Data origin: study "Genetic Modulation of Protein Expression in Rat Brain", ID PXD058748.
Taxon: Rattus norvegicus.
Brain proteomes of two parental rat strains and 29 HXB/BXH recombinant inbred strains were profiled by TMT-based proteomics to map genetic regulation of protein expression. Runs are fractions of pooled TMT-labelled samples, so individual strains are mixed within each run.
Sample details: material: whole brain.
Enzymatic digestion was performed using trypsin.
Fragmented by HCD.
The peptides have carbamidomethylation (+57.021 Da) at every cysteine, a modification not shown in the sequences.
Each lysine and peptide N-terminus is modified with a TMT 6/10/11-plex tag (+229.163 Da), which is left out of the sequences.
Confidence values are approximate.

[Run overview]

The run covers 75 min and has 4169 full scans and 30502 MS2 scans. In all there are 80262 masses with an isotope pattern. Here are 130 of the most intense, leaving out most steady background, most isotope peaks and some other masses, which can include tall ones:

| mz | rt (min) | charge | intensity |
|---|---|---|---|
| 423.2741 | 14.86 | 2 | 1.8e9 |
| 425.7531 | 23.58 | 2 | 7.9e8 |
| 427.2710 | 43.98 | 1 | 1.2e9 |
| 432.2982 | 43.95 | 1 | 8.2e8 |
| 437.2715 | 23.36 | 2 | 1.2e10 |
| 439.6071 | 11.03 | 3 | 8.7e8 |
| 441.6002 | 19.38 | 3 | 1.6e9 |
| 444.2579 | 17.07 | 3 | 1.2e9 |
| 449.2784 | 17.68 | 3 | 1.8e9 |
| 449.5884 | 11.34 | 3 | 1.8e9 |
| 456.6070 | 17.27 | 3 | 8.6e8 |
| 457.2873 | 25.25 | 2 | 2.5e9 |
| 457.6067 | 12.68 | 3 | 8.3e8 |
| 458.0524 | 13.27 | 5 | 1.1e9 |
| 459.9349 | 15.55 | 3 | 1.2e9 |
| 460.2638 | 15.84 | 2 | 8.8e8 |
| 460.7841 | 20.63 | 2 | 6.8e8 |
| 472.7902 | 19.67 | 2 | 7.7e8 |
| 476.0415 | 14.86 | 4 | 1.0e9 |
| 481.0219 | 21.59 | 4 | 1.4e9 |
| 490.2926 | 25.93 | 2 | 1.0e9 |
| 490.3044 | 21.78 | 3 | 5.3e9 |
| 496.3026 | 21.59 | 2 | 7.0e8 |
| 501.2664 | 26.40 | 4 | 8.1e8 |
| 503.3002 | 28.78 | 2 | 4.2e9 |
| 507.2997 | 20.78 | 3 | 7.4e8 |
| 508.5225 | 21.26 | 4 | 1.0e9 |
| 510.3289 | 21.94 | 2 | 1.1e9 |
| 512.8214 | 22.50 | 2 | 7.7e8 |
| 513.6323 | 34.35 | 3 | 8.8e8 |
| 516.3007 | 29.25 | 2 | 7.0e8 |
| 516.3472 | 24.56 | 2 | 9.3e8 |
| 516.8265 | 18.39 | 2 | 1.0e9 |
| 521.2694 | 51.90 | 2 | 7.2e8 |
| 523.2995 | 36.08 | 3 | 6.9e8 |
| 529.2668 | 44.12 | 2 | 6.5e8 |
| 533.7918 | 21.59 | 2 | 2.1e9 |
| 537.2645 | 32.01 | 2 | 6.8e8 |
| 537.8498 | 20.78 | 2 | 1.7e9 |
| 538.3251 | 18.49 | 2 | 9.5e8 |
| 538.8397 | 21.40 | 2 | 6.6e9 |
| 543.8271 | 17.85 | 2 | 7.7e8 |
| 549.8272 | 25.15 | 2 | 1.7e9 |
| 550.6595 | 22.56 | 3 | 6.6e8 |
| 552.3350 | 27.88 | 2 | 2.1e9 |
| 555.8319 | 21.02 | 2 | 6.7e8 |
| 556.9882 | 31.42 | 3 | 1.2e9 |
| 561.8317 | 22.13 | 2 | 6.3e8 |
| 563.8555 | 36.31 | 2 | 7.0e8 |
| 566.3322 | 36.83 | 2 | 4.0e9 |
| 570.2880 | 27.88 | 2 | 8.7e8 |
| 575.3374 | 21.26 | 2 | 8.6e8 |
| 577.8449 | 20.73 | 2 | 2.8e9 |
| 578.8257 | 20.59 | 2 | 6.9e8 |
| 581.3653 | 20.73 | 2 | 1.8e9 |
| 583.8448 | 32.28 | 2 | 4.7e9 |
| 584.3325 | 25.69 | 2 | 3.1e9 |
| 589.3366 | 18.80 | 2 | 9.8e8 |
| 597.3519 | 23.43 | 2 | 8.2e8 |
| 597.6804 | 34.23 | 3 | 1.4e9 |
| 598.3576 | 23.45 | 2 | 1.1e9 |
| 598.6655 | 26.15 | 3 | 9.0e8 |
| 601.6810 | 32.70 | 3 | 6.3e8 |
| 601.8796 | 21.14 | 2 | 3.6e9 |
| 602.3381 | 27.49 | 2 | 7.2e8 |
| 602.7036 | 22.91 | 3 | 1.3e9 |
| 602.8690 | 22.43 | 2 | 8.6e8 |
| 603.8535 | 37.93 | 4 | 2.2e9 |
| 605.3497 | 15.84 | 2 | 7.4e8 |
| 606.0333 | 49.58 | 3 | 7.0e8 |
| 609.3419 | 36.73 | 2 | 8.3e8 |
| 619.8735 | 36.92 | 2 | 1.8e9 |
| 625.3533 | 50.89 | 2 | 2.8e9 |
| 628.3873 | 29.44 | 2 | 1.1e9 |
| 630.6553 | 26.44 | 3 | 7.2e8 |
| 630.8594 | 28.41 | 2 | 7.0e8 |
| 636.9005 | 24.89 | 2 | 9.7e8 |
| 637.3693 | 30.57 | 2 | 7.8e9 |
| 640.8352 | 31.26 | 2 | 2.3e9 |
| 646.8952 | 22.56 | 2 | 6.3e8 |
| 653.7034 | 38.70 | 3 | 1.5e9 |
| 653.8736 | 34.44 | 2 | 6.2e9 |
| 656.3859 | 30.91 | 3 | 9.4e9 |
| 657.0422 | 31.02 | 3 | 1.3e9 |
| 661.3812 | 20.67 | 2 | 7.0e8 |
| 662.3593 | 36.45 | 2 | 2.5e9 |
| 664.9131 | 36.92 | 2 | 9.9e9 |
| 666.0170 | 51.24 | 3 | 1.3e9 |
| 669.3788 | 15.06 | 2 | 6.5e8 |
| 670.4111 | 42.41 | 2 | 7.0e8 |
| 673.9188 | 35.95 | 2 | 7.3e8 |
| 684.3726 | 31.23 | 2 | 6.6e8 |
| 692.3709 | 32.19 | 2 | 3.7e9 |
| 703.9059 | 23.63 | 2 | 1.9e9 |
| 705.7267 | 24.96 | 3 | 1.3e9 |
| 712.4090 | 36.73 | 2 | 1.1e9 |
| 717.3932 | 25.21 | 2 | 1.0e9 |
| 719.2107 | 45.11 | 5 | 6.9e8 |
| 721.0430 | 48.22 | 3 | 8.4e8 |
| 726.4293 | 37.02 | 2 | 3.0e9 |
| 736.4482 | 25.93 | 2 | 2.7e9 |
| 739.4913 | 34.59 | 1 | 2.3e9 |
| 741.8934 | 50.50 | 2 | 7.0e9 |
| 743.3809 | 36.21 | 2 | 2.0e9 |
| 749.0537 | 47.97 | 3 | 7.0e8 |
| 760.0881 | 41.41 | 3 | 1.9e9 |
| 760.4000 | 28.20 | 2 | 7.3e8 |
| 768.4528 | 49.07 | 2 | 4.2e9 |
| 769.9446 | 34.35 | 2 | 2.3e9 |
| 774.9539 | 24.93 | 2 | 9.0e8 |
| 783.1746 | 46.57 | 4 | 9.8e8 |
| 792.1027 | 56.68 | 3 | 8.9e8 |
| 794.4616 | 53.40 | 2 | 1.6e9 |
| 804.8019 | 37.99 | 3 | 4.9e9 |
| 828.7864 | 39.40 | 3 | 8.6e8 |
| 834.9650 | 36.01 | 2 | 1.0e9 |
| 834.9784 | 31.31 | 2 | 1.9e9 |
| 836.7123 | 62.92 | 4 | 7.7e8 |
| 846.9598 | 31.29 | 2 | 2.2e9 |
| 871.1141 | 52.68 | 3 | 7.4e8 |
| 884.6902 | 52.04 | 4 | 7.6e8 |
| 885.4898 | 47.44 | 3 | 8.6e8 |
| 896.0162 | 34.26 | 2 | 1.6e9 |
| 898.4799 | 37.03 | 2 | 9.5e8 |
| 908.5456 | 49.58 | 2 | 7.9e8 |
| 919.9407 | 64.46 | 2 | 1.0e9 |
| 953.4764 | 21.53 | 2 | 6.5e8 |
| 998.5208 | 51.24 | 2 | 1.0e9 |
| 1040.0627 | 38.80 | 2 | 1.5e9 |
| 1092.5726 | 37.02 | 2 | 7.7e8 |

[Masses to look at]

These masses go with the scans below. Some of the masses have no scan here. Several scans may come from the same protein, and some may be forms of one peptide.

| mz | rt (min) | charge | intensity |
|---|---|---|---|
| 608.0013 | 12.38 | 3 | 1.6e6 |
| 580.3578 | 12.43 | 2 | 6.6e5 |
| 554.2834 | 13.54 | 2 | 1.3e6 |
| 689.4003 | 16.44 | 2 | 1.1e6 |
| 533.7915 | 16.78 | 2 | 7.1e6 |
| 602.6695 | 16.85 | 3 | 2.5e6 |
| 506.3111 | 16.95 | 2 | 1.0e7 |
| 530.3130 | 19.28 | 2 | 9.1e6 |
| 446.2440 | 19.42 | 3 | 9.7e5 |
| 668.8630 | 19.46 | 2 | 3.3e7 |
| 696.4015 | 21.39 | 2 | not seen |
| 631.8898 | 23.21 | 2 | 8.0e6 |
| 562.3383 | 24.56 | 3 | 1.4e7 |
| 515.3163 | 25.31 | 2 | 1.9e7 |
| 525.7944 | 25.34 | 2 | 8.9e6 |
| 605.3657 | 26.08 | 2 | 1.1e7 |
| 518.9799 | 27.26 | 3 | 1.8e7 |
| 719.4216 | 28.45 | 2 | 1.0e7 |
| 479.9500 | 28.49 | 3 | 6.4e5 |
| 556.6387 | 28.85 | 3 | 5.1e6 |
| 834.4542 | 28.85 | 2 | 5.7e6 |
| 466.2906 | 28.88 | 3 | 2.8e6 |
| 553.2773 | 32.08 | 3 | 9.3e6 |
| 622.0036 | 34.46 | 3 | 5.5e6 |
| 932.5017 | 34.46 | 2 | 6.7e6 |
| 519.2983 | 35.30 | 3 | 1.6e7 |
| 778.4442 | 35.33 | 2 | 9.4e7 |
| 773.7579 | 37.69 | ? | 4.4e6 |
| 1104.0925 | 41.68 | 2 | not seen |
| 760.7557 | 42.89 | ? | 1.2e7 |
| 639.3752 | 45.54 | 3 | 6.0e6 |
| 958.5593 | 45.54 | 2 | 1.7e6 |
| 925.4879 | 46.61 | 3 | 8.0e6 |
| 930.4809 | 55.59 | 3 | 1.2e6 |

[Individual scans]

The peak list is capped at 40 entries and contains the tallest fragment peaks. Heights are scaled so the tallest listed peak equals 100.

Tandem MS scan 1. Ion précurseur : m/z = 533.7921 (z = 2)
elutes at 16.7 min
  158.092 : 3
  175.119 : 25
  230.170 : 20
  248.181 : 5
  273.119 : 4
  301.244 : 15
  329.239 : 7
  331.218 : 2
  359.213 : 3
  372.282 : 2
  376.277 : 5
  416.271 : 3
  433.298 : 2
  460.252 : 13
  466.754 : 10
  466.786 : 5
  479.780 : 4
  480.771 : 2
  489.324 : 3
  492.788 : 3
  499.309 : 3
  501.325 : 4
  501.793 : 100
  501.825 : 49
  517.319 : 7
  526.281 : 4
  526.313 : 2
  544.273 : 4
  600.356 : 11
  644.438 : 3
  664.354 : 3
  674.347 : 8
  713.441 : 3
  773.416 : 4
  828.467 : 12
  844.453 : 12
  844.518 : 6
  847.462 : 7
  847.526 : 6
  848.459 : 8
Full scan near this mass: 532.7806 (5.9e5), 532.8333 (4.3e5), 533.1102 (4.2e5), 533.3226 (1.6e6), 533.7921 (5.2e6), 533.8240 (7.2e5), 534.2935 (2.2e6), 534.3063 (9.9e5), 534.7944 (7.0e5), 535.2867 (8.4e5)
Proposed peptide: VSTM(+15.99)LDR
Certainty: very strong
Alternatives: n/a
Protein: Triple functional domain protein (Trio, F1M0Z1)
Peaks accounted for:
- y1-NH3, 158.09
- y1, 175.12
- intact tag, 230.17
- y2-NH3, 273.12
- a1, 301.24
- b1, 329.24
- b2, 416.27
- a3, 489.32
- b3-H2O, 499.31
- precursor-CH4SO²⁺, 501.79
- b3, 517.32
- b4-CH4SO, 600.36
- b4, 664.35
- y6-CH4SO, 674.35
- b5-CH4SO, 713.44
- b6-CH4SO, 828.47

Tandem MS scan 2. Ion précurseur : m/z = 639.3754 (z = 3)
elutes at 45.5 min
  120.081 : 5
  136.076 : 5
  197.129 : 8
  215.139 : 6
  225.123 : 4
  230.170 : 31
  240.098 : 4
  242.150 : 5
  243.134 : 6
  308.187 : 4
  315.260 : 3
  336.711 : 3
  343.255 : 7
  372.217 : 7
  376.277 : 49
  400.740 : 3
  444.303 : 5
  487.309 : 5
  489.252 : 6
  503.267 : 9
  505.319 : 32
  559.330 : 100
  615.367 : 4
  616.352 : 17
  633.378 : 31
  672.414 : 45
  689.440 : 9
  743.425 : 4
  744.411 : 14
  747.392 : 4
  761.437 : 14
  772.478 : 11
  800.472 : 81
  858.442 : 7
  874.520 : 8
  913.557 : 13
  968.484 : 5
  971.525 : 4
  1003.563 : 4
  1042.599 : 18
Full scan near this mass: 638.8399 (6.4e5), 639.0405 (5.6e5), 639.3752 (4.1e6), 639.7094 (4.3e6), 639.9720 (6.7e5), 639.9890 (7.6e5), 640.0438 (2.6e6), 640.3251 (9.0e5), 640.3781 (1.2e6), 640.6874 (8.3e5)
Proposed peptide: LTDIQIELQQEK
Certainty: very strong
Alternatives: n/a
Protein: Janus kinase and microtubule interacting protein 3 (Jakmip3, D3ZXX4)
Peaks accounted for:
- internal IE-CO, 215.14
- internal IE-H2O, 225.12
- intact tag, 230.17
- internal IQ, 242.15
- internal IE, 243.13
- y3-H2O²⁺, 308.19
- a1, 315.26
- b1, 343.26
- y4-H2O²⁺, 372.22
- y1, 376.28
- b2, 444.30
- y2-H2O, 487.31
- y2, 505.32
- b3, 559.33
- y3-H2O, 615.37
- y3-NH3, 616.35
- y3, 633.38
- b4, 672.41
- y4-H2O, 743.43
- y4-NH3, 744.41
- y4, 761.44
- a5, 772.48
- b5, 800.47
- y5, 874.52
- b6, 913.56
- y6, 1003.56
- b7, 1042.60

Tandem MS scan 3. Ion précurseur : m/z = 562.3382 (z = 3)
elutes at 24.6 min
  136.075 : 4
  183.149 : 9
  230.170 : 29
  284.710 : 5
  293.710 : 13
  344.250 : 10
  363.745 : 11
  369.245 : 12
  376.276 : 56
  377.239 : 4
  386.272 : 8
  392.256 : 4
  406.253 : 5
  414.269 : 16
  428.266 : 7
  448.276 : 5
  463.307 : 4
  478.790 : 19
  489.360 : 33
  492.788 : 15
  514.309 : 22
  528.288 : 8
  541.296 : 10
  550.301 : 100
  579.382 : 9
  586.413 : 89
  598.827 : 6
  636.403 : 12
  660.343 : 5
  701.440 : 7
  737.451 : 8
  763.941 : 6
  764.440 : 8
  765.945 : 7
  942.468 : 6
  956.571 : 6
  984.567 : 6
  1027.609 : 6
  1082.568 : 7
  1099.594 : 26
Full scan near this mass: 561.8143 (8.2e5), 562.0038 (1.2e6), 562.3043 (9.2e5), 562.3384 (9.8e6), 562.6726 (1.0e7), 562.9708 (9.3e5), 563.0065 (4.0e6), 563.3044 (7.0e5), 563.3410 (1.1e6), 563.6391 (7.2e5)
Proposed peptide: RPLGTTEDPLK
Certainty: very strong
Alternatives: n/a
Protein: HCLS1-binding protein 3 (RGD1311331_predicted, A6HAL7)
Peaks accounted for:
- intact tag, 230.17
- y3²⁺, 293.71
- y1, 376.28
- b1, 386.27
- b6²⁺, 428.27
- y2, 489.36
- b7²⁺, 492.79
- b8-H2O²⁺, 541.30
- b8²⁺, 550.30
- b3-NH3, 579.38
- y3, 586.41
- b9²⁺, 598.83
- b4-NH3, 636.40
- y4, 701.44
- b5-NH3, 737.45
- a7, 956.57
- b7, 984.57
- b8-NH3, 1082.57
- b8, 1099.59

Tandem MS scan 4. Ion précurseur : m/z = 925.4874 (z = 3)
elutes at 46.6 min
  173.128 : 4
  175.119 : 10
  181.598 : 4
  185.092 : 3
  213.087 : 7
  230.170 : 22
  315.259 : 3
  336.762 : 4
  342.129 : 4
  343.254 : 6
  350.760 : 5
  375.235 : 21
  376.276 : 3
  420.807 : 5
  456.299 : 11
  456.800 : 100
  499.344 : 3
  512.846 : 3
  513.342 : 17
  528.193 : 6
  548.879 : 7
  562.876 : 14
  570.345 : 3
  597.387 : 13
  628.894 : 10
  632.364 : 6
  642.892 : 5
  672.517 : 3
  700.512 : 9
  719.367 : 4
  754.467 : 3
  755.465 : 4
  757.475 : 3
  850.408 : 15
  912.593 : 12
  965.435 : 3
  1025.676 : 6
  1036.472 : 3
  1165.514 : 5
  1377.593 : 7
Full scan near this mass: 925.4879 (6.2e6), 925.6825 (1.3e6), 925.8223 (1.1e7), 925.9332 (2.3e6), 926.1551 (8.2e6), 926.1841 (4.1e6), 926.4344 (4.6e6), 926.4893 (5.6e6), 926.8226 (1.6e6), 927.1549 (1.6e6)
Proposed peptide: LKPDIVCIPDEADMGTADSLR
Certainty: very strong
Alternatives: n/a
Protein: Translation initiation factor eIF2B subunit gamma (Eif2b3, P70541)
Peaks accounted for:
- y1, 175.12
- internal PD-CO, 185.09
- internal PD, 213.09
- intact tag, 230.17
- a1, 315.26
- internal PDE, 342.13
- b1, 343.25
- b2²⁺, 350.76
- y3, 375.24
- b4²⁺, 456.80
- b5²⁺, 513.34
- internal PDEAD, 528.19
- b6²⁺, 562.88
- internal KPD, 570.35
- b7²⁺, 642.89
- a2, 672.52
- b2, 700.51
- y7, 719.37
- y8, 850.41
- b4, 912.59
- y9, 965.44
- b5, 1025.68
- y10, 1036.47
- y11, 1165.51
- y13, 1377.59

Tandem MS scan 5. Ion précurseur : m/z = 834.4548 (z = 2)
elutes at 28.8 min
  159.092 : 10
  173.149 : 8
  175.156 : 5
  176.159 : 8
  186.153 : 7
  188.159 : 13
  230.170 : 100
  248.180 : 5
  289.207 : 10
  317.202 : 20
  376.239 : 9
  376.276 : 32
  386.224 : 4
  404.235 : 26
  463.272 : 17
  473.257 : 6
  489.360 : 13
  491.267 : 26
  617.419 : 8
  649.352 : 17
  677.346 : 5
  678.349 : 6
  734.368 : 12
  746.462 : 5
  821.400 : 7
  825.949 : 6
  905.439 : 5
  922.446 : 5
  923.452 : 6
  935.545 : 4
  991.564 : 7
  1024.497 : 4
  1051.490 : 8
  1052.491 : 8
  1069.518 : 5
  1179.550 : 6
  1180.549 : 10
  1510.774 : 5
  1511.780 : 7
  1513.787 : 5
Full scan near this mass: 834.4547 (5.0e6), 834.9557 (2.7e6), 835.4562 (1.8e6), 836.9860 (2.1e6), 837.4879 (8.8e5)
Proposed peptide: SSSWGSTEQLK
Certainty: very strong
Alternatives: n/a
Protein: Family with sequence similarity 117, member B (Fam117b, F1M8D5)
Peaks accounted for:
- Imm-W, 159.09
- intact tag, 230.17
- a1, 289.21
- b1, 317.20
- a2, 376.24
- y1, 376.28
- b2-H2O, 386.22
- b2, 404.24
- a3, 463.27
- b3-H2O, 473.26
- y2, 489.36
- b3, 491.27
- y3, 617.42
- a4, 649.35
- b4, 677.35
- b5, 734.37
- y4, 746.46
- b6, 821.40
- precursor-NH3²⁺, 825.95
- b7, 922.45
- y7, 991.56
- b8, 1051.49
- b8 M+1, 1052.49
- b9, 1179.55

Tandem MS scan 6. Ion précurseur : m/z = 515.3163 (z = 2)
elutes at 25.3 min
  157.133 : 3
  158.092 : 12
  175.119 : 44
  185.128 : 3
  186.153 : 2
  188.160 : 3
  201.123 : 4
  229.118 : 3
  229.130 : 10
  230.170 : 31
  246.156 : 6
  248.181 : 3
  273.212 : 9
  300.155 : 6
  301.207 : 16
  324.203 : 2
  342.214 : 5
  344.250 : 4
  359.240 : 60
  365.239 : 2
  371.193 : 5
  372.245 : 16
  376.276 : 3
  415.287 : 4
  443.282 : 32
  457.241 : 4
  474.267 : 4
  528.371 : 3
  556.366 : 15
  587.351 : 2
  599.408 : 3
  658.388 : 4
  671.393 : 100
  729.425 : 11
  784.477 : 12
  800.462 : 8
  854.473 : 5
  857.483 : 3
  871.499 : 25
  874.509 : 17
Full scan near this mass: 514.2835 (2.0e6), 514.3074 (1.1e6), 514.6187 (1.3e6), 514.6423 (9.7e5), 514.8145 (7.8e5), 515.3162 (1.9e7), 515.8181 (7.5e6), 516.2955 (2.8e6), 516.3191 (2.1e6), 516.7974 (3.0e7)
Proposed peptide: AAALDLAR
Certainty: very strong
Alternatives: n/a
Protein: SH2B adapter protein 1 (Sh2b1, Q62985)
Peaks accounted for:
- internal AL-CO, 157.13
- y1-NH3, 158.09
- y1, 175.12
- internal AL, 185.13
- internal LD-CO, 201.12
- internal LD, 229.12
- y2-NH3, 229.13
- intact tag, 230.17
- y2, 246.16
- a1, 273.21
- internal ALD, 300.16
- b1, 301.21
- y3-NH3, 342.21
- a2, 344.25
- y3, 359.24
- internal AALD, 371.19
- b2, 372.25
- a3, 415.29
- b3, 443.28
- y4-NH3, 457.24
- y4, 474.27
- a4, 528.37
- b4, 556.37
- y5, 587.35
- y6, 658.39
- b5, 671.39
- y7, 729.43
- b6, 784.48

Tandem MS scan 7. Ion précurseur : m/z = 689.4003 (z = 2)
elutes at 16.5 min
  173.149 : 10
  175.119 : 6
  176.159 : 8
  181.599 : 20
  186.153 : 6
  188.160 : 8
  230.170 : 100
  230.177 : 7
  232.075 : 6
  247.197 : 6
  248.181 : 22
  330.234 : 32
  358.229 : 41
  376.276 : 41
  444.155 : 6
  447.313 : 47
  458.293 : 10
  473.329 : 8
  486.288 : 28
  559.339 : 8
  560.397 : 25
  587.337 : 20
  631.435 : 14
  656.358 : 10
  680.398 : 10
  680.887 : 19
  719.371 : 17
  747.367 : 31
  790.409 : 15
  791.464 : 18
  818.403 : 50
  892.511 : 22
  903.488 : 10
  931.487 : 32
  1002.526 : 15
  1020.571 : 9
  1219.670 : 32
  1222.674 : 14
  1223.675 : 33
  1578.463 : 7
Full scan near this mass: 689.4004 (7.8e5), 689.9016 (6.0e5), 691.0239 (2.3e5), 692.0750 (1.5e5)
Proposed peptide: QQTCAIAK
Certainty: very strong
Alternatives: n/a
Protein: a variant or close relative of ATP-binding cassette, subfamily A (ABC1), member 8a (Abca8a, D3ZCF8)
Peaks accounted for:
- intact tag, 230.17
- internal CA, 232.08
- a1, 330.23
- b1, 358.23
- y1, 376.28
- y2, 447.31
- a2, 458.29
- b2, 486.29
- a3, 559.34
- y3, 560.40
- b3, 587.34
- y4, 631.44
- precursor-H2O²⁺, 680.40
- precursor-NH3²⁺, 680.89
- a4, 719.37
- b4, 747.37
- a5, 790.41
- y5, 791.46
- b5, 818.40
- y6, 892.51
- a6, 903.49
- b6, 931.49
- b7, 1002.53
- y7, 1020.57

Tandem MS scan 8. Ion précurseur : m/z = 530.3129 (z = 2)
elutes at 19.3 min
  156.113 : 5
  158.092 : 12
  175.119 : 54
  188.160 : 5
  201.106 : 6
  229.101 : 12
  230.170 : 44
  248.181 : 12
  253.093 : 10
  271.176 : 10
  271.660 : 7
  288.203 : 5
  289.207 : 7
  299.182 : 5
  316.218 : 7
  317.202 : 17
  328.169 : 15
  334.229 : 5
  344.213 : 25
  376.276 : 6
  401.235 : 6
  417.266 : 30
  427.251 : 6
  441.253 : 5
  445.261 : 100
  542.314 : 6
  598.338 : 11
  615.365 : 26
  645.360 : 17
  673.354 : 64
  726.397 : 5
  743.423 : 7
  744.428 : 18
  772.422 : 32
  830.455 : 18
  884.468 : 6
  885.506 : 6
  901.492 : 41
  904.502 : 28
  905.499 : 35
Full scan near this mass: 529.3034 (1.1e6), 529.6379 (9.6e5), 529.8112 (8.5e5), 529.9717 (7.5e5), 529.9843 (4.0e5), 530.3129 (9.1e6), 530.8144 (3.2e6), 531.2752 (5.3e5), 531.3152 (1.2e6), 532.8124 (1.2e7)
Proposed peptide: SQPMVLR
Certainty: very strong
Alternatives: n/a
Protein: Ras/Rap GTPase-activating protein SynGAP (Syngap1, Q9QUH6)
Peaks accounted for:
- y1-NH3, 158.09
- y1, 175.12
- internal PM-CO, 201.11
- internal PM, 229.10
- intact tag, 230.17
- y2-NH3, 271.18
- y2, 288.20
- a1, 289.21
- b1, 317.20
- internal PMV, 328.17
- a2, 417.27
- b2-H2O, 427.25
- internal PMVL, 441.25
- b2, 445.26
- b3, 542.31
- y5-NH3, 598.34
- y5, 615.37
- a4, 645.36
- b4, 673.35
- y6-NH3, 726.40
- y6, 743.42
- a5, 744.43
- b5, 772.42
- b6, 885.51

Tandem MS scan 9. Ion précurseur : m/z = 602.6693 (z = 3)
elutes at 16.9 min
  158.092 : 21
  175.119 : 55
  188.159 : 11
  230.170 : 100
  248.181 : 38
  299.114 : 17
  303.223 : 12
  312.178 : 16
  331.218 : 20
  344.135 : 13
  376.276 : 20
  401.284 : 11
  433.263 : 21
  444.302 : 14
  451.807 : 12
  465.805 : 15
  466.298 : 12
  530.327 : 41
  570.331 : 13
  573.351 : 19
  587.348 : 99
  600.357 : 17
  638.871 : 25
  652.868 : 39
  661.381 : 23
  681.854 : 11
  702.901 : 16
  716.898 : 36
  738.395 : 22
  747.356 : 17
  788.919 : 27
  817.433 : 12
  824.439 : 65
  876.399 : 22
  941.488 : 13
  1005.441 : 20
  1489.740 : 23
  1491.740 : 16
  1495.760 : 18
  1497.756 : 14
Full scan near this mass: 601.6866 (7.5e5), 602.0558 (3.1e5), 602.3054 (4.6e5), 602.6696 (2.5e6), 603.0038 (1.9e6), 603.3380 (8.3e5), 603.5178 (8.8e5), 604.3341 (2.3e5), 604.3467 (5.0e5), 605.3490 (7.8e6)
Proposed peptide: TLKEENMQQAR
Certainty: very strong
Alternatives: n/a
Protein: Taxilin gamma (Txlng, A0A0G2QC39)
Peaks accounted for:
- y1-NH3, 158.09
- y1, 175.12
- intact tag, 230.17
- a1, 303.22
- b1, 331.22
- b3²⁺, 401.28
- b2, 444.30
- b4²⁺, 465.81
- b5²⁺, 530.33
- b6²⁺, 587.35
- b7²⁺, 652.87
- y9²⁺, 681.85
- b8²⁺, 716.90
- y10²⁺, 738.40
- y6, 747.36
- y7, 876.40
- y8, 1005.44

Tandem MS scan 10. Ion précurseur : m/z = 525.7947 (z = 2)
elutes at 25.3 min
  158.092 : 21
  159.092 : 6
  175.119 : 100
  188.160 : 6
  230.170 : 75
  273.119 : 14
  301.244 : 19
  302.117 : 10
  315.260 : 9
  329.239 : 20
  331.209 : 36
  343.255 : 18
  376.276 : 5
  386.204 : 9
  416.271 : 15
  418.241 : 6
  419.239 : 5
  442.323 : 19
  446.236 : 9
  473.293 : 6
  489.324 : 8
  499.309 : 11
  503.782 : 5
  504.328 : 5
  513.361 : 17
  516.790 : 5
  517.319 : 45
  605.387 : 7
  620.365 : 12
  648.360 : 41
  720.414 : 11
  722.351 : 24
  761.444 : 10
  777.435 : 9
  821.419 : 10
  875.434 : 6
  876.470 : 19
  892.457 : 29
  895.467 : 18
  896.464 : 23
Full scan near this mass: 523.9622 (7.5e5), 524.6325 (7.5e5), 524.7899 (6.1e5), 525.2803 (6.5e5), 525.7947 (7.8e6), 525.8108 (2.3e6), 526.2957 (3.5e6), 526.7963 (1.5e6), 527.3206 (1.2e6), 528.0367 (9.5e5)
Compared with scan 1, the neutral mass is about 15.99 Da lighter. Recurring here: scan 1's b1, b2, b3 and y1. Moved by the same mass: scan 1's b4 to 648.36.
Proposed peptide: VSTMLDR
Certainty: very strong
Alternatives: n/a
Protein: Triple functional domain protein (Trio, F1M0Z1)
Peaks accounted for:
- y1-NH3, 158.09
- y1, 175.12
- intact tag, 230.17
- y2-NH3, 273.12
- a1, 301.24
- b1, 329.24
- y3-NH3, 386.20
- b2, 416.27
- a3, 489.32
- b3-H2O, 499.31
- precursor-H2O²⁺, 516.79
- b3, 517.32
- a4, 620.37
- b4, 648.36
- y6, 722.35
- b5, 761.44
- b6, 876.47

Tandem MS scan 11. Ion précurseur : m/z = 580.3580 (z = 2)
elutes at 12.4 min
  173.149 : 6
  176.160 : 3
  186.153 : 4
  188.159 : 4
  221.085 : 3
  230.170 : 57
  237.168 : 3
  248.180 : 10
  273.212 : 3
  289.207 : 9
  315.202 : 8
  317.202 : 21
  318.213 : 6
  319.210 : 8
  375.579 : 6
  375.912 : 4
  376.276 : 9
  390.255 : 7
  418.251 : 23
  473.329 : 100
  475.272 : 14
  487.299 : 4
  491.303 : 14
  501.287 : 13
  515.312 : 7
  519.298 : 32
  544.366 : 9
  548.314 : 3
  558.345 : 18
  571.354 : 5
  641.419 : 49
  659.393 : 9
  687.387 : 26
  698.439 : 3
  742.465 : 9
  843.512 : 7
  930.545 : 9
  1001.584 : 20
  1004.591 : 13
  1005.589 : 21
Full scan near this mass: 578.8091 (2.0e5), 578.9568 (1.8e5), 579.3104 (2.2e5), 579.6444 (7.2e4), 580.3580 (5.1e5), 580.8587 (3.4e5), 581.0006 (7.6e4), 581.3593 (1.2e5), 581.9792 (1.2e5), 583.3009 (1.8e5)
Proposed peptide: STTPAPK
Certainty: very strong
Alternatives: n/a
Protein: Serine/arginine repetitive matrix 2 (Srrm2, A0A8I6A2Y2)
Peaks accounted for:
- intact tag, 230.17
- a1, 289.21
- b1, 317.20
- y1, 376.28
- a2, 390.26
- b2, 418.25
- y2, 473.33
- a3, 491.30
- b3-H2O, 501.29
- b3, 519.30
- y3, 544.37
- precursor-H2O²⁺, 571.35
- y4, 641.42
- a5, 659.39
- b5, 687.39
- y5, 742.47
- y6, 843.51

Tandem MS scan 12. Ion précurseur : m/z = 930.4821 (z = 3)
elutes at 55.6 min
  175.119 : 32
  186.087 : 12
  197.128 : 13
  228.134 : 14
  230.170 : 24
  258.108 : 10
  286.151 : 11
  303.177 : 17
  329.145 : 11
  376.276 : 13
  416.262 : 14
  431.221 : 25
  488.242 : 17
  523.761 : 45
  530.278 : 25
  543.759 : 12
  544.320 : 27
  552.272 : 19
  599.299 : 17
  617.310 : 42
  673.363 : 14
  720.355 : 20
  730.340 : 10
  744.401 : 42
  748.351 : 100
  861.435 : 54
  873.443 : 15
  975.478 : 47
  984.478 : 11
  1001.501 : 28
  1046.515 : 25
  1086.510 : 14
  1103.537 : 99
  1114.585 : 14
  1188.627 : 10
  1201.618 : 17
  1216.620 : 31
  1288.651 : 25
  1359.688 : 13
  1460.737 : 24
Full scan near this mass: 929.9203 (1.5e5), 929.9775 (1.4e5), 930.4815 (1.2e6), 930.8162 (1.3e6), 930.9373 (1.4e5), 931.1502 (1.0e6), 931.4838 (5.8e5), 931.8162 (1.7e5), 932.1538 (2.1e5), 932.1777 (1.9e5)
Proposed peptide: NGESMLNAGLITASSLQEAEQLQR
Certainty: very strong
Alternatives: n/a
Protein: Triple functional domain protein (Trio, F1M0Z1)
Peaks accounted for:
- y1, 175.12
- internal NA, 186.09
- internal LN, 228.13
- intact tag, 230.17
- internal QE, 258.11
- y2-NH3, 286.15
- y2, 303.18
- internal QEA, 329.15
- y3, 416.26
- b3, 530.28
- y4, 544.32
- b4-H2O, 599.30
- b4, 617.31
- y5, 673.36
- a5, 720.36
- b5-H2O, 730.34
- y6, 744.40
- b5, 748.35
- b6, 861.44
- y7, 873.44
- b7, 975.48
- y8-NH3, 984.48
- y8, 1001.50
- b8, 1046.52
- b9-NH3, 1086.51
- b9, 1103.54
- y9, 1114.59
- a10, 1188.63
- y10, 1201.62
- b10, 1216.62
- y11, 1288.65
- y12, 1359.69
- y13, 1460.74

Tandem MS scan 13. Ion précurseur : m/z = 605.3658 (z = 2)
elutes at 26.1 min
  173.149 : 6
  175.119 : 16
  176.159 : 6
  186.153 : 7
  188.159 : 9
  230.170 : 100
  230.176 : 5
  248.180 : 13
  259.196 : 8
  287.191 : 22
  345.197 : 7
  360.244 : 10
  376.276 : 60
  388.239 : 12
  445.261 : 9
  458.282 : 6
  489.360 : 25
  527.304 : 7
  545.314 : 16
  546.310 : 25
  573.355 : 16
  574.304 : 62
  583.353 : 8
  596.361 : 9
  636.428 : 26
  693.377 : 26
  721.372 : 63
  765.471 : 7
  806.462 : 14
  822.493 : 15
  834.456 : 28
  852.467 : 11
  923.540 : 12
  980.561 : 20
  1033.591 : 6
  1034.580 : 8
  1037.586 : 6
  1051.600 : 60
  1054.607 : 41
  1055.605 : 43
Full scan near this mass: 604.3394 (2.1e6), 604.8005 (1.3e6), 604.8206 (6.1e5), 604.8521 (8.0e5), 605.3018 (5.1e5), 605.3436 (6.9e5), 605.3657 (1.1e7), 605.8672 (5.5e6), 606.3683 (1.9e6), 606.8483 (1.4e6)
Proposed peptide: GTGEFIK
Certainty: very strong
Alternatives: n/a
Protein: Chloride channel CLIC-like protein 1 (Clcc1, Q9WU61)
Peaks accounted for:
- intact tag, 230.17
- a1, 259.20
- b1, 287.19
- a2, 360.24
- y1, 376.28
- b2, 388.24
- b3, 445.26
- y2, 489.36
- a4, 546.31
- b4, 574.30
- precursor-H2O²⁺, 596.36
- y3, 636.43
- a5, 693.38
- b5, 721.37
- y4, 765.47
- a6, 806.46
- y5, 822.49
- b6, 834.46
- y6, 923.54

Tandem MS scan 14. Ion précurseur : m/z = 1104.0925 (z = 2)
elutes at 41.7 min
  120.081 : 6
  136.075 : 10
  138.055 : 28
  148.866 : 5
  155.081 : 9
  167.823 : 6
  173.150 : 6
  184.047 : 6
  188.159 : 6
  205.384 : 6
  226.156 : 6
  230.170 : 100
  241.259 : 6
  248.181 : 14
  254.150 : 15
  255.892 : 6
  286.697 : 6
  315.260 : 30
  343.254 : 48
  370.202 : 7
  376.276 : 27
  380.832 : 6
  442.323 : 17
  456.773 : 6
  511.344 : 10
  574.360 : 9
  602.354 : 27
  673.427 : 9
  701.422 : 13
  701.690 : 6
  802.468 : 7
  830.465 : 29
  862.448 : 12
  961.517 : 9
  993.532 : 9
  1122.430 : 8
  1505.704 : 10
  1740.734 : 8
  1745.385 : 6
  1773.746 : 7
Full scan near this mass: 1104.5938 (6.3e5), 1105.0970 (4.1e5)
Proposed peptide: LVCVEYPGVVQNEDK
Certainty: very strong
Alternatives: n/a
Protein: General transcription factor 3C polypeptide 5 (Gtf3c5, A1L1K6)
Peaks accounted for:
- Imm-Y, 136.08
- internal PG, 155.08
- intact tag, 230.17
- internal PGV, 254.15
- a1, 315.26
- b1, 343.25
- y1, 376.28
- b2, 442.32
- a3, 574.36
- b3, 602.35
- a4, 673.43
- b4, 701.42
- a5, 802.47
- b5, 830.47
- y5, 862.45
- y6, 961.52
- b6, 993.53

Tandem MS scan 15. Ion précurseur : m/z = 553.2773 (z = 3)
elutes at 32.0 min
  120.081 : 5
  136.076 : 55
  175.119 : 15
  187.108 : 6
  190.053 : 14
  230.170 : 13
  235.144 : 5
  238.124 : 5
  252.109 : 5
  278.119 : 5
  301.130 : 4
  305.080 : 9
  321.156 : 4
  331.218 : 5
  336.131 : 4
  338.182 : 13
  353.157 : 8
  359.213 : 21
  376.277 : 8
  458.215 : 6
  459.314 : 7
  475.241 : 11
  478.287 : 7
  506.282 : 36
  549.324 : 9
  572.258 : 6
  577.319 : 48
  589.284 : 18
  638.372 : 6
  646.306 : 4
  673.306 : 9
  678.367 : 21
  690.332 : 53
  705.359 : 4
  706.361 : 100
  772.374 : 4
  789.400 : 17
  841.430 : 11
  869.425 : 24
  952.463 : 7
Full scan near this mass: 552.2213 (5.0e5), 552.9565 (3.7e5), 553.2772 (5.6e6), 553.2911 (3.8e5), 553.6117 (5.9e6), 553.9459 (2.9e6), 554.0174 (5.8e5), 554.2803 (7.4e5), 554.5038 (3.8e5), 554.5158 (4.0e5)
Proposed peptide: EFAEYVTNHYR
Certainty: very strong
Alternatives: n/a
Protein: Ras/Rap GTPase-activating protein SynGAP (Syngap1, Q9QUH6)
Peaks accounted for:
- Imm-F, 120.08
- Imm-Y, 136.08
- y1, 175.12
- intact tag, 230.17
- y3²⁺, 238.12
- internal NH, 252.11
- internal HY, 301.13
- y2-NH3, 321.16
- a1, 331.22
- y2, 338.18
- internal TNH, 353.16
- b1, 359.21
- y3-NH3, 458.22
- y3, 475.24
- a2, 478.29
- b2, 506.28
- a3, 549.32
- y4-NH3, 572.26
- b3, 577.32
- y4, 589.28
- y5-NH3, 673.31
- a4, 678.37
- y5, 690.33
- b4, 706.36
- y6-NH3, 772.37
- y6, 789.40
- a5, 841.43
- b5, 869.43
- y7, 952.46

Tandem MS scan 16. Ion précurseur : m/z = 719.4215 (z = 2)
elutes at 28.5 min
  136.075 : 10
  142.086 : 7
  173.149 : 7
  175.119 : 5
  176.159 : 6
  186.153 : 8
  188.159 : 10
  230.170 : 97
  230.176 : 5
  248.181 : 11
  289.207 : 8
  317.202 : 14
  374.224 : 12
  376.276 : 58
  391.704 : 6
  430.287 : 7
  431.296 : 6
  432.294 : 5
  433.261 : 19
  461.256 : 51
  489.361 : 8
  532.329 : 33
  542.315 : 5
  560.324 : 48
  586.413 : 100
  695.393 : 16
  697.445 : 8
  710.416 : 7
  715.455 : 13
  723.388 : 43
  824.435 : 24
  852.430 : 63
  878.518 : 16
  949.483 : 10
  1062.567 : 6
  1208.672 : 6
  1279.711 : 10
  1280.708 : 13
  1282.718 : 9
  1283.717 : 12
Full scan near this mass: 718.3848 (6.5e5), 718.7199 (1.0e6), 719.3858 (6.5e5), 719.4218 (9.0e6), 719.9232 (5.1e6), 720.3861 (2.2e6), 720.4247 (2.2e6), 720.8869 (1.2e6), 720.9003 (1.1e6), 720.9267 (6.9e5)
Proposed peptide: SGSVYEPLK
Certainty: very strong
Alternatives: n/a
Protein: Phosphorylase b kinase regulatory subunit (Phkb, Q5RKH5)
Peaks accounted for:
- Imm-Y, 136.08
- intact tag, 230.17
- a1, 289.21
- b1, 317.20
- b2, 374.22
- y1, 376.28
- a3, 433.26
- b3, 461.26
- y2, 489.36
- a4, 532.33
- b4-H2O, 542.32
- b4, 560.32
- y3, 586.41
- a5, 695.39
- y4-H2O, 697.45
- precursor-H2O²⁺, 710.42
- y4, 715.46
- b5, 723.39
- a6, 824.44
- b6, 852.43
- y5, 878.52
- b7, 949.48
- b8, 1062.57

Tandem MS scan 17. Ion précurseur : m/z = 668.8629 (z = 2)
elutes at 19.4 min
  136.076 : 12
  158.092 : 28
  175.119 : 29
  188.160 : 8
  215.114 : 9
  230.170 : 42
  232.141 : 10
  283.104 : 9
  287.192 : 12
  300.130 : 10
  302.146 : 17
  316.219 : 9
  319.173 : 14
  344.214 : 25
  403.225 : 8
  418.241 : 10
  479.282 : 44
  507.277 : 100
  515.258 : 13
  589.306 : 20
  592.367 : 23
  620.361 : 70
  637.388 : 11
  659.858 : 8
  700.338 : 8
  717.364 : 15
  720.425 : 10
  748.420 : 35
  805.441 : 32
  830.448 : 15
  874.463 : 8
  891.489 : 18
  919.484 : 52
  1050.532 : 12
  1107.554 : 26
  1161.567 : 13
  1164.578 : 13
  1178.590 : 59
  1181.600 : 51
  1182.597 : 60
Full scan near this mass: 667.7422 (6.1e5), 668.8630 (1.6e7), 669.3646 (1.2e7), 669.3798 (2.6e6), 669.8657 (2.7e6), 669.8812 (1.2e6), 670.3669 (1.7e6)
Proposed peptide: GGYLQGNVSGR
Certainty: very strong
Alternatives: n/a
Protein: Solute carrier family 7 member 11 (Slc7a11, A0ABK0LY33)
Peaks accounted for:
- Imm-Y, 136.08
- y1-NH3, 158.09
- y1, 175.12
- y2-NH3, 215.11
- intact tag, 230.17
- y2, 232.14
- b1, 287.19
- internal QGN, 300.13
- y3-NH3, 302.15
- a2, 316.22
- y3, 319.17
- b2, 344.21
- y4, 418.24
- a3, 479.28
- b3, 507.28
- y5-NH3, 515.26
- y6, 589.31
- a4, 592.37
- b4, 620.36
- precursor-H2O²⁺, 659.86
- y7-NH3, 700.34
- y7, 717.36
- a5, 720.43
- b5, 748.42
- b6, 805.44
- y8, 830.45
- a7, 891.49
- b7, 919.48
- y10, 1050.53

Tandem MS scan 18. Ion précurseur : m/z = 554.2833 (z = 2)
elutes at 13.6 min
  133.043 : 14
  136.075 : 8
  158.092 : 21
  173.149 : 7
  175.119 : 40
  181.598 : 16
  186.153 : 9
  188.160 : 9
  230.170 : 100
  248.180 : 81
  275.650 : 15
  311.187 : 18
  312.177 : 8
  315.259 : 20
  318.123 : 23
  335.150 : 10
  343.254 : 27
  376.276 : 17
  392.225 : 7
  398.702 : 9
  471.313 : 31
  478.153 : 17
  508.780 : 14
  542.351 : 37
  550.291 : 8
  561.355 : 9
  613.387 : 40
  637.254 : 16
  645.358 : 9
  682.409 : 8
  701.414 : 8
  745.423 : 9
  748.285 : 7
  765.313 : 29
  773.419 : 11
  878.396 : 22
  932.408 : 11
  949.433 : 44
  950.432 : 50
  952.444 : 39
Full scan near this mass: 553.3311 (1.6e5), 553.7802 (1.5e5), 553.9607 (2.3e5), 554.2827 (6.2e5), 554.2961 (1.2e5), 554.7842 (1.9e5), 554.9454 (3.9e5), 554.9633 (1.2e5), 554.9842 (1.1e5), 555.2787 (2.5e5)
Proposed peptide: LQAACCR
Certainty: very strong
Alternatives: n/a
Protein: von Willebrand factor A domain containing 5B2 (Vwa5b2, D4A7U5)
Peaks accounted for:
- Imm-C(cam), 133.04
- y1-NH3, 158.09
- y1, 175.12
- intact tag, 230.17
- a1, 315.26
- y2-NH3, 318.12
- y2, 335.15
- b1, 343.25
- b2, 471.31
- y3-NH3, 478.15
- b3, 542.35
- b4, 613.39
- y5, 637.25
- a5, 745.42
- y6-NH3, 748.29
- y6, 765.31
- b5, 773.42

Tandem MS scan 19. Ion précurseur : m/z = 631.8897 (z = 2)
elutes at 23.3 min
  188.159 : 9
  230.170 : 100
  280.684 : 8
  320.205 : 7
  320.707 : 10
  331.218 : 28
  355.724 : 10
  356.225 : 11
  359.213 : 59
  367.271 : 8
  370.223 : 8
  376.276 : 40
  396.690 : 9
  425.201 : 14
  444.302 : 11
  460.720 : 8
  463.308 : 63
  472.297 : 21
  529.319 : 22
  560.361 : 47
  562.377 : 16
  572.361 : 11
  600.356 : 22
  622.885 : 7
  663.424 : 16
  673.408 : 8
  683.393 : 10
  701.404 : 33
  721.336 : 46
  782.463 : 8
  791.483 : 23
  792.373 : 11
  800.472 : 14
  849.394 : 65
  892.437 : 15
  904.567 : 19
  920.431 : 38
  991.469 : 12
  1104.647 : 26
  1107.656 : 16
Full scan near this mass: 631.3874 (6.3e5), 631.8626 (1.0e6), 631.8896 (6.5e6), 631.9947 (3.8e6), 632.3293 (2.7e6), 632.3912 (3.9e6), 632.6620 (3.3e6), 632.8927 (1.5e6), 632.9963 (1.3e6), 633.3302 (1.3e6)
Proposed peptide: ELGATVSK
Certainty: very strong
Alternatives: n/a
Protein: Junctophilin (Jph1, A6JF93)
Peaks accounted for:
- intact tag, 230.17
- a1, 331.22
- b1, 359.21
- y1, 376.28
- a2, 444.30
- y2, 463.31
- b2, 472.30
- b3, 529.32
- y3, 562.38
- a4, 572.36
- b4, 600.36
- precursor-H2O²⁺, 622.89
- y4, 663.42
- a5, 673.41
- b5-H2O, 683.39
- b5, 701.40
- b6-H2O, 782.46
- y6, 791.48
- b6, 800.47
- y7, 904.57

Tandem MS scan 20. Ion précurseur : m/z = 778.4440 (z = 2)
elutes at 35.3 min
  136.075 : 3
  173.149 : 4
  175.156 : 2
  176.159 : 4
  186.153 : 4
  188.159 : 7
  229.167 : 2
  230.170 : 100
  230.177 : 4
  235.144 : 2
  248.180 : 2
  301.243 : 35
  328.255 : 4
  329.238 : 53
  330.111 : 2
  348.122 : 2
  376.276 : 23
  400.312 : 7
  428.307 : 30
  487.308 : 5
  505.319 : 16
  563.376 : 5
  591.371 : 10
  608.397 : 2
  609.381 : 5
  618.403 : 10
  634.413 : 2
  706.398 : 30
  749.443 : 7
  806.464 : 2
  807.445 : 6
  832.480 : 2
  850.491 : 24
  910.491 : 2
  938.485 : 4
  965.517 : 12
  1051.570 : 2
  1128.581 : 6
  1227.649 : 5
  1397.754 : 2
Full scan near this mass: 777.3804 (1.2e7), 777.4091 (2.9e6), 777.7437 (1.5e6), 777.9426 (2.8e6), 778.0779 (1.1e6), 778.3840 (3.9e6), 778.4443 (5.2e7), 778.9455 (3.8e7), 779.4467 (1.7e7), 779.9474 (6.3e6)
Proposed peptide: VVYDTMIEK
Certainty: very strong
Alternatives: n/a
Protein: Receptor-type tyrosine-protein phosphatase zeta (Ptprz1, Q62656)
Peaks accounted for:
- Imm-Y, 136.08
- intact tag, 230.17
- a1, 301.24
- b1, 329.24
- internal DTM-H2O, 330.11
- internal DTM, 348.12
- y1, 376.28
- a2, 400.31
- b2, 428.31
- y2-H2O, 487.31
- y2, 505.32
- a3, 563.38
- b3, 591.37
- y3, 618.40
- b4, 706.40
- y4, 749.44
- b5, 807.45
- y5-H2O, 832.48
- y5, 850.49
- a6, 910.49
- b6, 938.49
- y6, 965.52
- b7, 1051.57
- y7, 1128.58
- y8, 1227.65

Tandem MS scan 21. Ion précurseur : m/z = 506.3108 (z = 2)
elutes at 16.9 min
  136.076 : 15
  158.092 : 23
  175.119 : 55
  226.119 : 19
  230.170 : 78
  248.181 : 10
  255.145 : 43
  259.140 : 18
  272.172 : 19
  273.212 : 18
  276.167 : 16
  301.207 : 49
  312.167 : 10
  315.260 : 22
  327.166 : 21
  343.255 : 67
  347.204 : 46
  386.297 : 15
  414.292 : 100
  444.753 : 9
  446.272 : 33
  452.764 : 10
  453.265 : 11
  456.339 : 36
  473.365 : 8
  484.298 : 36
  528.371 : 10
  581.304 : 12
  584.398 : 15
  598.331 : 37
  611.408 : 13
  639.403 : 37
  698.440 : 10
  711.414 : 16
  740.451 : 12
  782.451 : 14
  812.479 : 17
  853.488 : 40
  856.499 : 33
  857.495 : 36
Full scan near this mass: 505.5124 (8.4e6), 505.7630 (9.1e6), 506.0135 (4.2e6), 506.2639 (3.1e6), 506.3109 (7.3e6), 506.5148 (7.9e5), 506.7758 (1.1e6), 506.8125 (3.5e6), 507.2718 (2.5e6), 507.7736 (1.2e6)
Proposed peptide: ALPQTPR
Certainty: very strong
Alternatives: n/a
Protein: Serine/arginine repetitive matrix 2 (Srrm2, A0A8I6A2Y2)
Peaks accounted for:
- y1-NH3, 158.09
- y1, 175.12
- internal PQ, 226.12
- intact tag, 230.17
- y2-NH3, 255.15
- y2, 272.17
- a1, 273.21
- b1, 301.21
- internal PQT, 327.17
- y6-H2O²⁺, 347.20
- a2, 386.30
- b2, 414.29
- y5-NH3, 581.30
- y5, 598.33
- a4, 611.41
- b4, 639.40
- y6, 711.41
- b5, 740.45

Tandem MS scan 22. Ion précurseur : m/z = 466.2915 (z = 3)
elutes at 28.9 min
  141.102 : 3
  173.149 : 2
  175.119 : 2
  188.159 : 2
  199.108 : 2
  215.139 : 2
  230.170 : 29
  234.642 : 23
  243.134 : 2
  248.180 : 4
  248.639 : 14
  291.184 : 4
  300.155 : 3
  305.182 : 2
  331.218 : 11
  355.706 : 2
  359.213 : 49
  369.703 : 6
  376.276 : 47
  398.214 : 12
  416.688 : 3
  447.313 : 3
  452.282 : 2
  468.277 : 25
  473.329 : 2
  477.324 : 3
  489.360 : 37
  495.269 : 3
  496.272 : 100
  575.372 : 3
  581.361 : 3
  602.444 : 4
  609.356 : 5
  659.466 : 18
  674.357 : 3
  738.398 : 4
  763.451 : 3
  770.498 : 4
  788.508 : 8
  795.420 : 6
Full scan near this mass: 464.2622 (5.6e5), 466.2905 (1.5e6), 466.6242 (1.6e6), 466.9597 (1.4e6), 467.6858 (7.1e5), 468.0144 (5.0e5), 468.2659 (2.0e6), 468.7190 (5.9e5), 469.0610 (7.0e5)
Proposed peptide: EHIEGLLK
Certainty: very strong
Alternatives: n/a
Protein: Sestrin 1 (Sesn1, A0A0G2K4P1)
Peaks accounted for:
- internal IE-CO, 215.14
- intact tag, 230.17
- internal IE, 243.13
- b2²⁺, 248.64
- internal IEG, 300.16
- b3²⁺, 305.18
- a1, 331.22
- b1, 359.21
- b4²⁺, 369.70
- y1, 376.28
- b5²⁺, 398.21
- a2, 468.28
- y2, 489.36
- b2, 496.27
- a3, 581.36
- y3, 602.44
- b3, 609.36
- y4, 659.47
- b4, 738.40
- y5-H2O, 770.50
- y5, 788.51
- b5, 795.42

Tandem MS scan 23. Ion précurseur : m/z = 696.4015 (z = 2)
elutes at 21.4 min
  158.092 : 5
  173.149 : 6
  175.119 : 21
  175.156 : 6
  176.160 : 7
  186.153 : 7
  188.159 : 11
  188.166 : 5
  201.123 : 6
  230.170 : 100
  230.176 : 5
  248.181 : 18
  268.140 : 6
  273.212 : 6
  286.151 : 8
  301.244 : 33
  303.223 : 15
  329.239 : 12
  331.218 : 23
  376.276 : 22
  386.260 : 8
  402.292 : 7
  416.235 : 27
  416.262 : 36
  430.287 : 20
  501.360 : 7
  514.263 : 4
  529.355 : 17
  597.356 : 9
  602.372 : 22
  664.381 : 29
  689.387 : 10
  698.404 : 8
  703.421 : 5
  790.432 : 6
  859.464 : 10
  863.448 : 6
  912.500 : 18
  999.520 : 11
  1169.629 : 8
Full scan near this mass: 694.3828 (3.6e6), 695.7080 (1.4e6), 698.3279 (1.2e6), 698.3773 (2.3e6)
Proposed peptide: TVVCTPEK
Certainty: very strong
Alternatives: n/a
Protein: Sestrin 1 (Sesn1, A0A0G2K4P1)
Peaks accounted for:
- intact tag, 230.17
- a1, 303.22
- b1, 331.22
- y1, 376.28
- a2, 402.29
- b2, 430.29
- a3, 501.36
- b3, 529.36
- y3, 602.37
- b4, 689.39
- y4, 703.42
- b5, 790.43
- y5, 863.45

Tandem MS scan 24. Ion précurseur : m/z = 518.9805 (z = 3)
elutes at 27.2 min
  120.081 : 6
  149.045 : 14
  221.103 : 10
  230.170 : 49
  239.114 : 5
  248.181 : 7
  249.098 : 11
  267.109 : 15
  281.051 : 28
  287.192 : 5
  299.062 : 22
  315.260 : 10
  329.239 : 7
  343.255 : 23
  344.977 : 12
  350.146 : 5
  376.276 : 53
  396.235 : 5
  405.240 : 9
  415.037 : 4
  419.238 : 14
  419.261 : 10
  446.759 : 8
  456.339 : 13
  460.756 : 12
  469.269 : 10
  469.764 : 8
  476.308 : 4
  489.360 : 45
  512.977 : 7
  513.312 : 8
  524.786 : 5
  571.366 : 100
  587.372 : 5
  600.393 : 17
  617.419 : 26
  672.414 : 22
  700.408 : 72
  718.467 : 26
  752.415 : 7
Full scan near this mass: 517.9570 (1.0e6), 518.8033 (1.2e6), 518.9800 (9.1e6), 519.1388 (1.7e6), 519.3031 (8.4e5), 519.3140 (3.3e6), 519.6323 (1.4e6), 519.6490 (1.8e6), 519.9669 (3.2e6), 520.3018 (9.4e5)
Proposed peptide: LIDEHTQLK
Certainty: very strong
Alternatives: n/a
Protein: Kalirin (Kalrn, P97924)
Peaks accounted for:
- internal HT-H2O, 221.10
- intact tag, 230.17
- internal HT, 239.11
- internal EH-H2O, 249.10
- internal EH, 267.11
- a1, 315.26
- b1, 343.26
- y1, 376.28
- b5²⁺, 419.24
- y5-H2O²⁺, 419.26
- b2, 456.34
- b6-H2O²⁺, 460.76
- b6²⁺, 469.76
- y2, 489.36
- precursor-H2O³⁺, 512.98
- precursor-H2O³⁺ M+1, 513.31
- b7-H2O²⁺, 524.79
- b3, 571.37
- y3-NH3, 600.39
- y3, 617.42
- a4, 672.41
- b4, 700.41
- y4, 718.47

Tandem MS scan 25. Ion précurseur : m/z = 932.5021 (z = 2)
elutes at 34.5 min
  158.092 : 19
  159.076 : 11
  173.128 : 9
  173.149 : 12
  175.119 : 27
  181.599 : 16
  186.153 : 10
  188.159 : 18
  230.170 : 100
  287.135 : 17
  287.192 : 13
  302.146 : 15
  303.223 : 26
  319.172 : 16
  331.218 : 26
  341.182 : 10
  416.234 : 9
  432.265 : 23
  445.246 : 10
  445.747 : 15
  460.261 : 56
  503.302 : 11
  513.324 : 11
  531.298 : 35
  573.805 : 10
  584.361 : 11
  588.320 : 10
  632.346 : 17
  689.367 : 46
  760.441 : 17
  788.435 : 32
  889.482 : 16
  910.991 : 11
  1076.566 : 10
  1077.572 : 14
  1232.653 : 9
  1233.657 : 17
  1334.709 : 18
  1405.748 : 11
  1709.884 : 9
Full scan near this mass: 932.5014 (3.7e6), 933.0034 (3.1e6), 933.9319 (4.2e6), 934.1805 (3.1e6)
Proposed peptide: TEATGVTGQASSLLSGR
Certainty: very strong
Alternatives: n/a
Protein: Collagen alpha-1(XVIII) chain (Col18a1, A0A8I6GLR1)
Peaks accounted for:
- y1-NH3, 158.09
- internal TG, 159.08
- y1, 175.12
- intact tag, 230.17
- internal TGQ, 287.14
- y3-NH3, 302.15
- a1, 303.22
- y3, 319.17
- b1, 331.22
- b2, 460.26
- a3, 503.30
- b3, 531.30
- y12²⁺, 588.32
- b4, 632.35
- b5, 689.37
- a6, 760.44
- b6, 788.44
- b7, 889.48
- y11, 1076.57

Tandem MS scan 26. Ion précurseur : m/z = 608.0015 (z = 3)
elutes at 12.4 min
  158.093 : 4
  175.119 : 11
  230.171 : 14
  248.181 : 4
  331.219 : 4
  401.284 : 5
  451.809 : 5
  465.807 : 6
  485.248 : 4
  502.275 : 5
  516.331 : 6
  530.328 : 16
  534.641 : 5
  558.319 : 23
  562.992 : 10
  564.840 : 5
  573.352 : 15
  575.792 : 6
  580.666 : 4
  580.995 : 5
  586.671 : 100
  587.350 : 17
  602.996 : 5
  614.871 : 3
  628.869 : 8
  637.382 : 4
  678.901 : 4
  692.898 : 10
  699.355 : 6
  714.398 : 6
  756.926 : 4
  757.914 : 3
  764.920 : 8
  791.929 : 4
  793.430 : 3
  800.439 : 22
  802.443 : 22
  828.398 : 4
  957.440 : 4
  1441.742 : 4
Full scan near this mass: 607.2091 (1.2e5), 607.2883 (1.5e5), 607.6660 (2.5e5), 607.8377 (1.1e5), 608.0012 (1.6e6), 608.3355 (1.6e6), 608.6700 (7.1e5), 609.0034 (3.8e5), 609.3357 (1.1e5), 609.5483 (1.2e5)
Relative to scan 9, the neutral mass is about 16.00 Da heavier. Recurring here: that scan's b1, b3²⁺, b4²⁺, b5²⁺, b6²⁺ and y1.
Proposed peptide: TLKEENM(+15.99)QQAR
Certainty: very strong
Alternatives: n/a
Protein: Taxilin gamma (Txlng, A0A0G2QC39)
Peaks accounted for:
- y1-NH3, 158.09
- y1, 175.12
- intact tag, 230.17
- b1, 331.22
- b3²⁺, 401.28
- b4²⁺, 465.81
- y4-NH3, 485.25
- y4, 502.28
- b5²⁺, 530.33
- precursor-CH4SO³⁺, 586.67
- b6²⁺, 587.35
- y6-CH4SO, 699.36
- y7-CH4SO, 828.40
- y8-CH4SO, 957.44

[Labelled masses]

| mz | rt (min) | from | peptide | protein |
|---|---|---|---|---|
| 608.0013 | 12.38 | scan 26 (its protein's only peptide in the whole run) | TLKEENM(+15.99)QQAR | Txlng (rests on one peptide) |
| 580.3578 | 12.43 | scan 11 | STTPAPK | Srrm2 |
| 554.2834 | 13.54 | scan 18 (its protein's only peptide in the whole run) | LQAACCR | Vwa5b2 (rests on one peptide) |
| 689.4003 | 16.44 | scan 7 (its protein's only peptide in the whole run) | QQTCAIAK | a variant or close relative of Abca8a (rests on one peptide) |
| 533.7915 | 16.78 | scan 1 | VSTM(+15.99)LDR | Trio |
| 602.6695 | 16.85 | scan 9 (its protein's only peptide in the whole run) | TLKEENMQQAR | Txlng (rests on one peptide) |
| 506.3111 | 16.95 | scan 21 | ALPQTPR | Srrm2 |
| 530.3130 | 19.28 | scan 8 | SQPMVLR | Syngap1 |
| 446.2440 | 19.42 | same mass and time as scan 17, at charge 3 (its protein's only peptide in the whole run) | GGYLQGNVSGR | Slc7a11 (rests on one peptide) |
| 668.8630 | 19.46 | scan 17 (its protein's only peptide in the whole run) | GGYLQGNVSGR | Slc7a11 (rests on one peptide) |
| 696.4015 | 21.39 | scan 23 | TVVCTPEK | Sesn1 |
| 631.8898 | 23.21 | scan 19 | ELGATVSK | Jph1 |
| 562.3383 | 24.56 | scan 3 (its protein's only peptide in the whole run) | RPLGTTEDPLK | HCLS1-binding protein 3 (A6HAL7) (rests on one peptide) |
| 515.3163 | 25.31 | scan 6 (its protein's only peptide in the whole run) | AAALDLAR | Sh2b1 (rests on one peptide) |
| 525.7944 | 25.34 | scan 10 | VSTMLDR | Trio |
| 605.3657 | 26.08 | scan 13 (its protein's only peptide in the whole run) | GTGEFIK | Clcc1 (rests on one peptide) |
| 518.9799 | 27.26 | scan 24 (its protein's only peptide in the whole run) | LIDEHTQLK | Kalrn (rests on one peptide) |
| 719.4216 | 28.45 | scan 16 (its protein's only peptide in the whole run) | SGSVYEPLK | Phkb (rests on one peptide) |
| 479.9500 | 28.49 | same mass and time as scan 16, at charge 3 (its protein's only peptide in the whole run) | SGSVYEPLK | Phkb (rests on one peptide) |
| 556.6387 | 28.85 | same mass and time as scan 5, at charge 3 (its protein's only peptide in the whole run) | SSSWGSTEQLK | Fam117b (rests on one peptide) |
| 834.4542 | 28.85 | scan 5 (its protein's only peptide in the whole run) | SSSWGSTEQLK | Fam117b (rests on one peptide) |
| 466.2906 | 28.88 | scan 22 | EHIEGLLK | Sesn1 |
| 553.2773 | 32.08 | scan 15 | EFAEYVTNHYR | Syngap1 |
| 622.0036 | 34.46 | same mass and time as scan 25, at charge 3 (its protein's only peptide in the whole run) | TEATGVTGQASSLLSGR | Col18a1 (rests on one peptide) |
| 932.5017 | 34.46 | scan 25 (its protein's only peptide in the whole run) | TEATGVTGQASSLLSGR | Col18a1 (rests on one peptide) |
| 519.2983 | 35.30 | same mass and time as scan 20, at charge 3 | VVYDTMIEK | Ptprz1 |
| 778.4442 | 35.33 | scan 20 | VVYDTMIEK | Ptprz1 |
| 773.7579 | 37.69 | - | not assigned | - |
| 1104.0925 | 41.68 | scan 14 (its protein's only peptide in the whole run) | LVCVEYPGVVQNEDK | Gtf3c5 (rests on one peptide) |
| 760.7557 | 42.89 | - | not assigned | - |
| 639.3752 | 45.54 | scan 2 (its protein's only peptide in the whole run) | LTDIQIELQQEK | Jakmip3 (rests on one peptide) |
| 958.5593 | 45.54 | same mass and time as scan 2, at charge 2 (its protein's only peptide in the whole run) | LTDIQIELQQEK | Jakmip3 (rests on one peptide) |
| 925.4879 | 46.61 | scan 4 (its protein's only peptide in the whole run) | LKPDIVCIPDEADMGTADSLR | Eif2b3 (rests on one peptide) |
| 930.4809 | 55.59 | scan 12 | NGESMLNAGLITASSLQEAEQLQR | Trio |

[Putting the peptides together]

- Scans 1, 10 and 12: 2 peptides of Triple functional domain protein (Trio, F1M0Z1). These scans cover residues 311-317 and 925-948 of its 3100 residues.
- Scans 8 and 15: 2 peptides of Ras/Rap GTPase-activating protein SynGAP (Syngap1, Q9QUH6). These scans cover residues 419-429 and 743-749 of its 1308 residues.
- Scans 11 and 21: 2 peptides of Serine/arginine repetitive matrix 2 (Srrm2, A0A8I6A2Y2). These scans cover residues 250-256 and 1447-1453 of its 2707 residues.
- Scans 22 and 23: 2 peptides of Sestrin 1 (Sesn1, A0A0G2K4P1). These scans cover residues 240-247 and 498-505 of its 551 residues.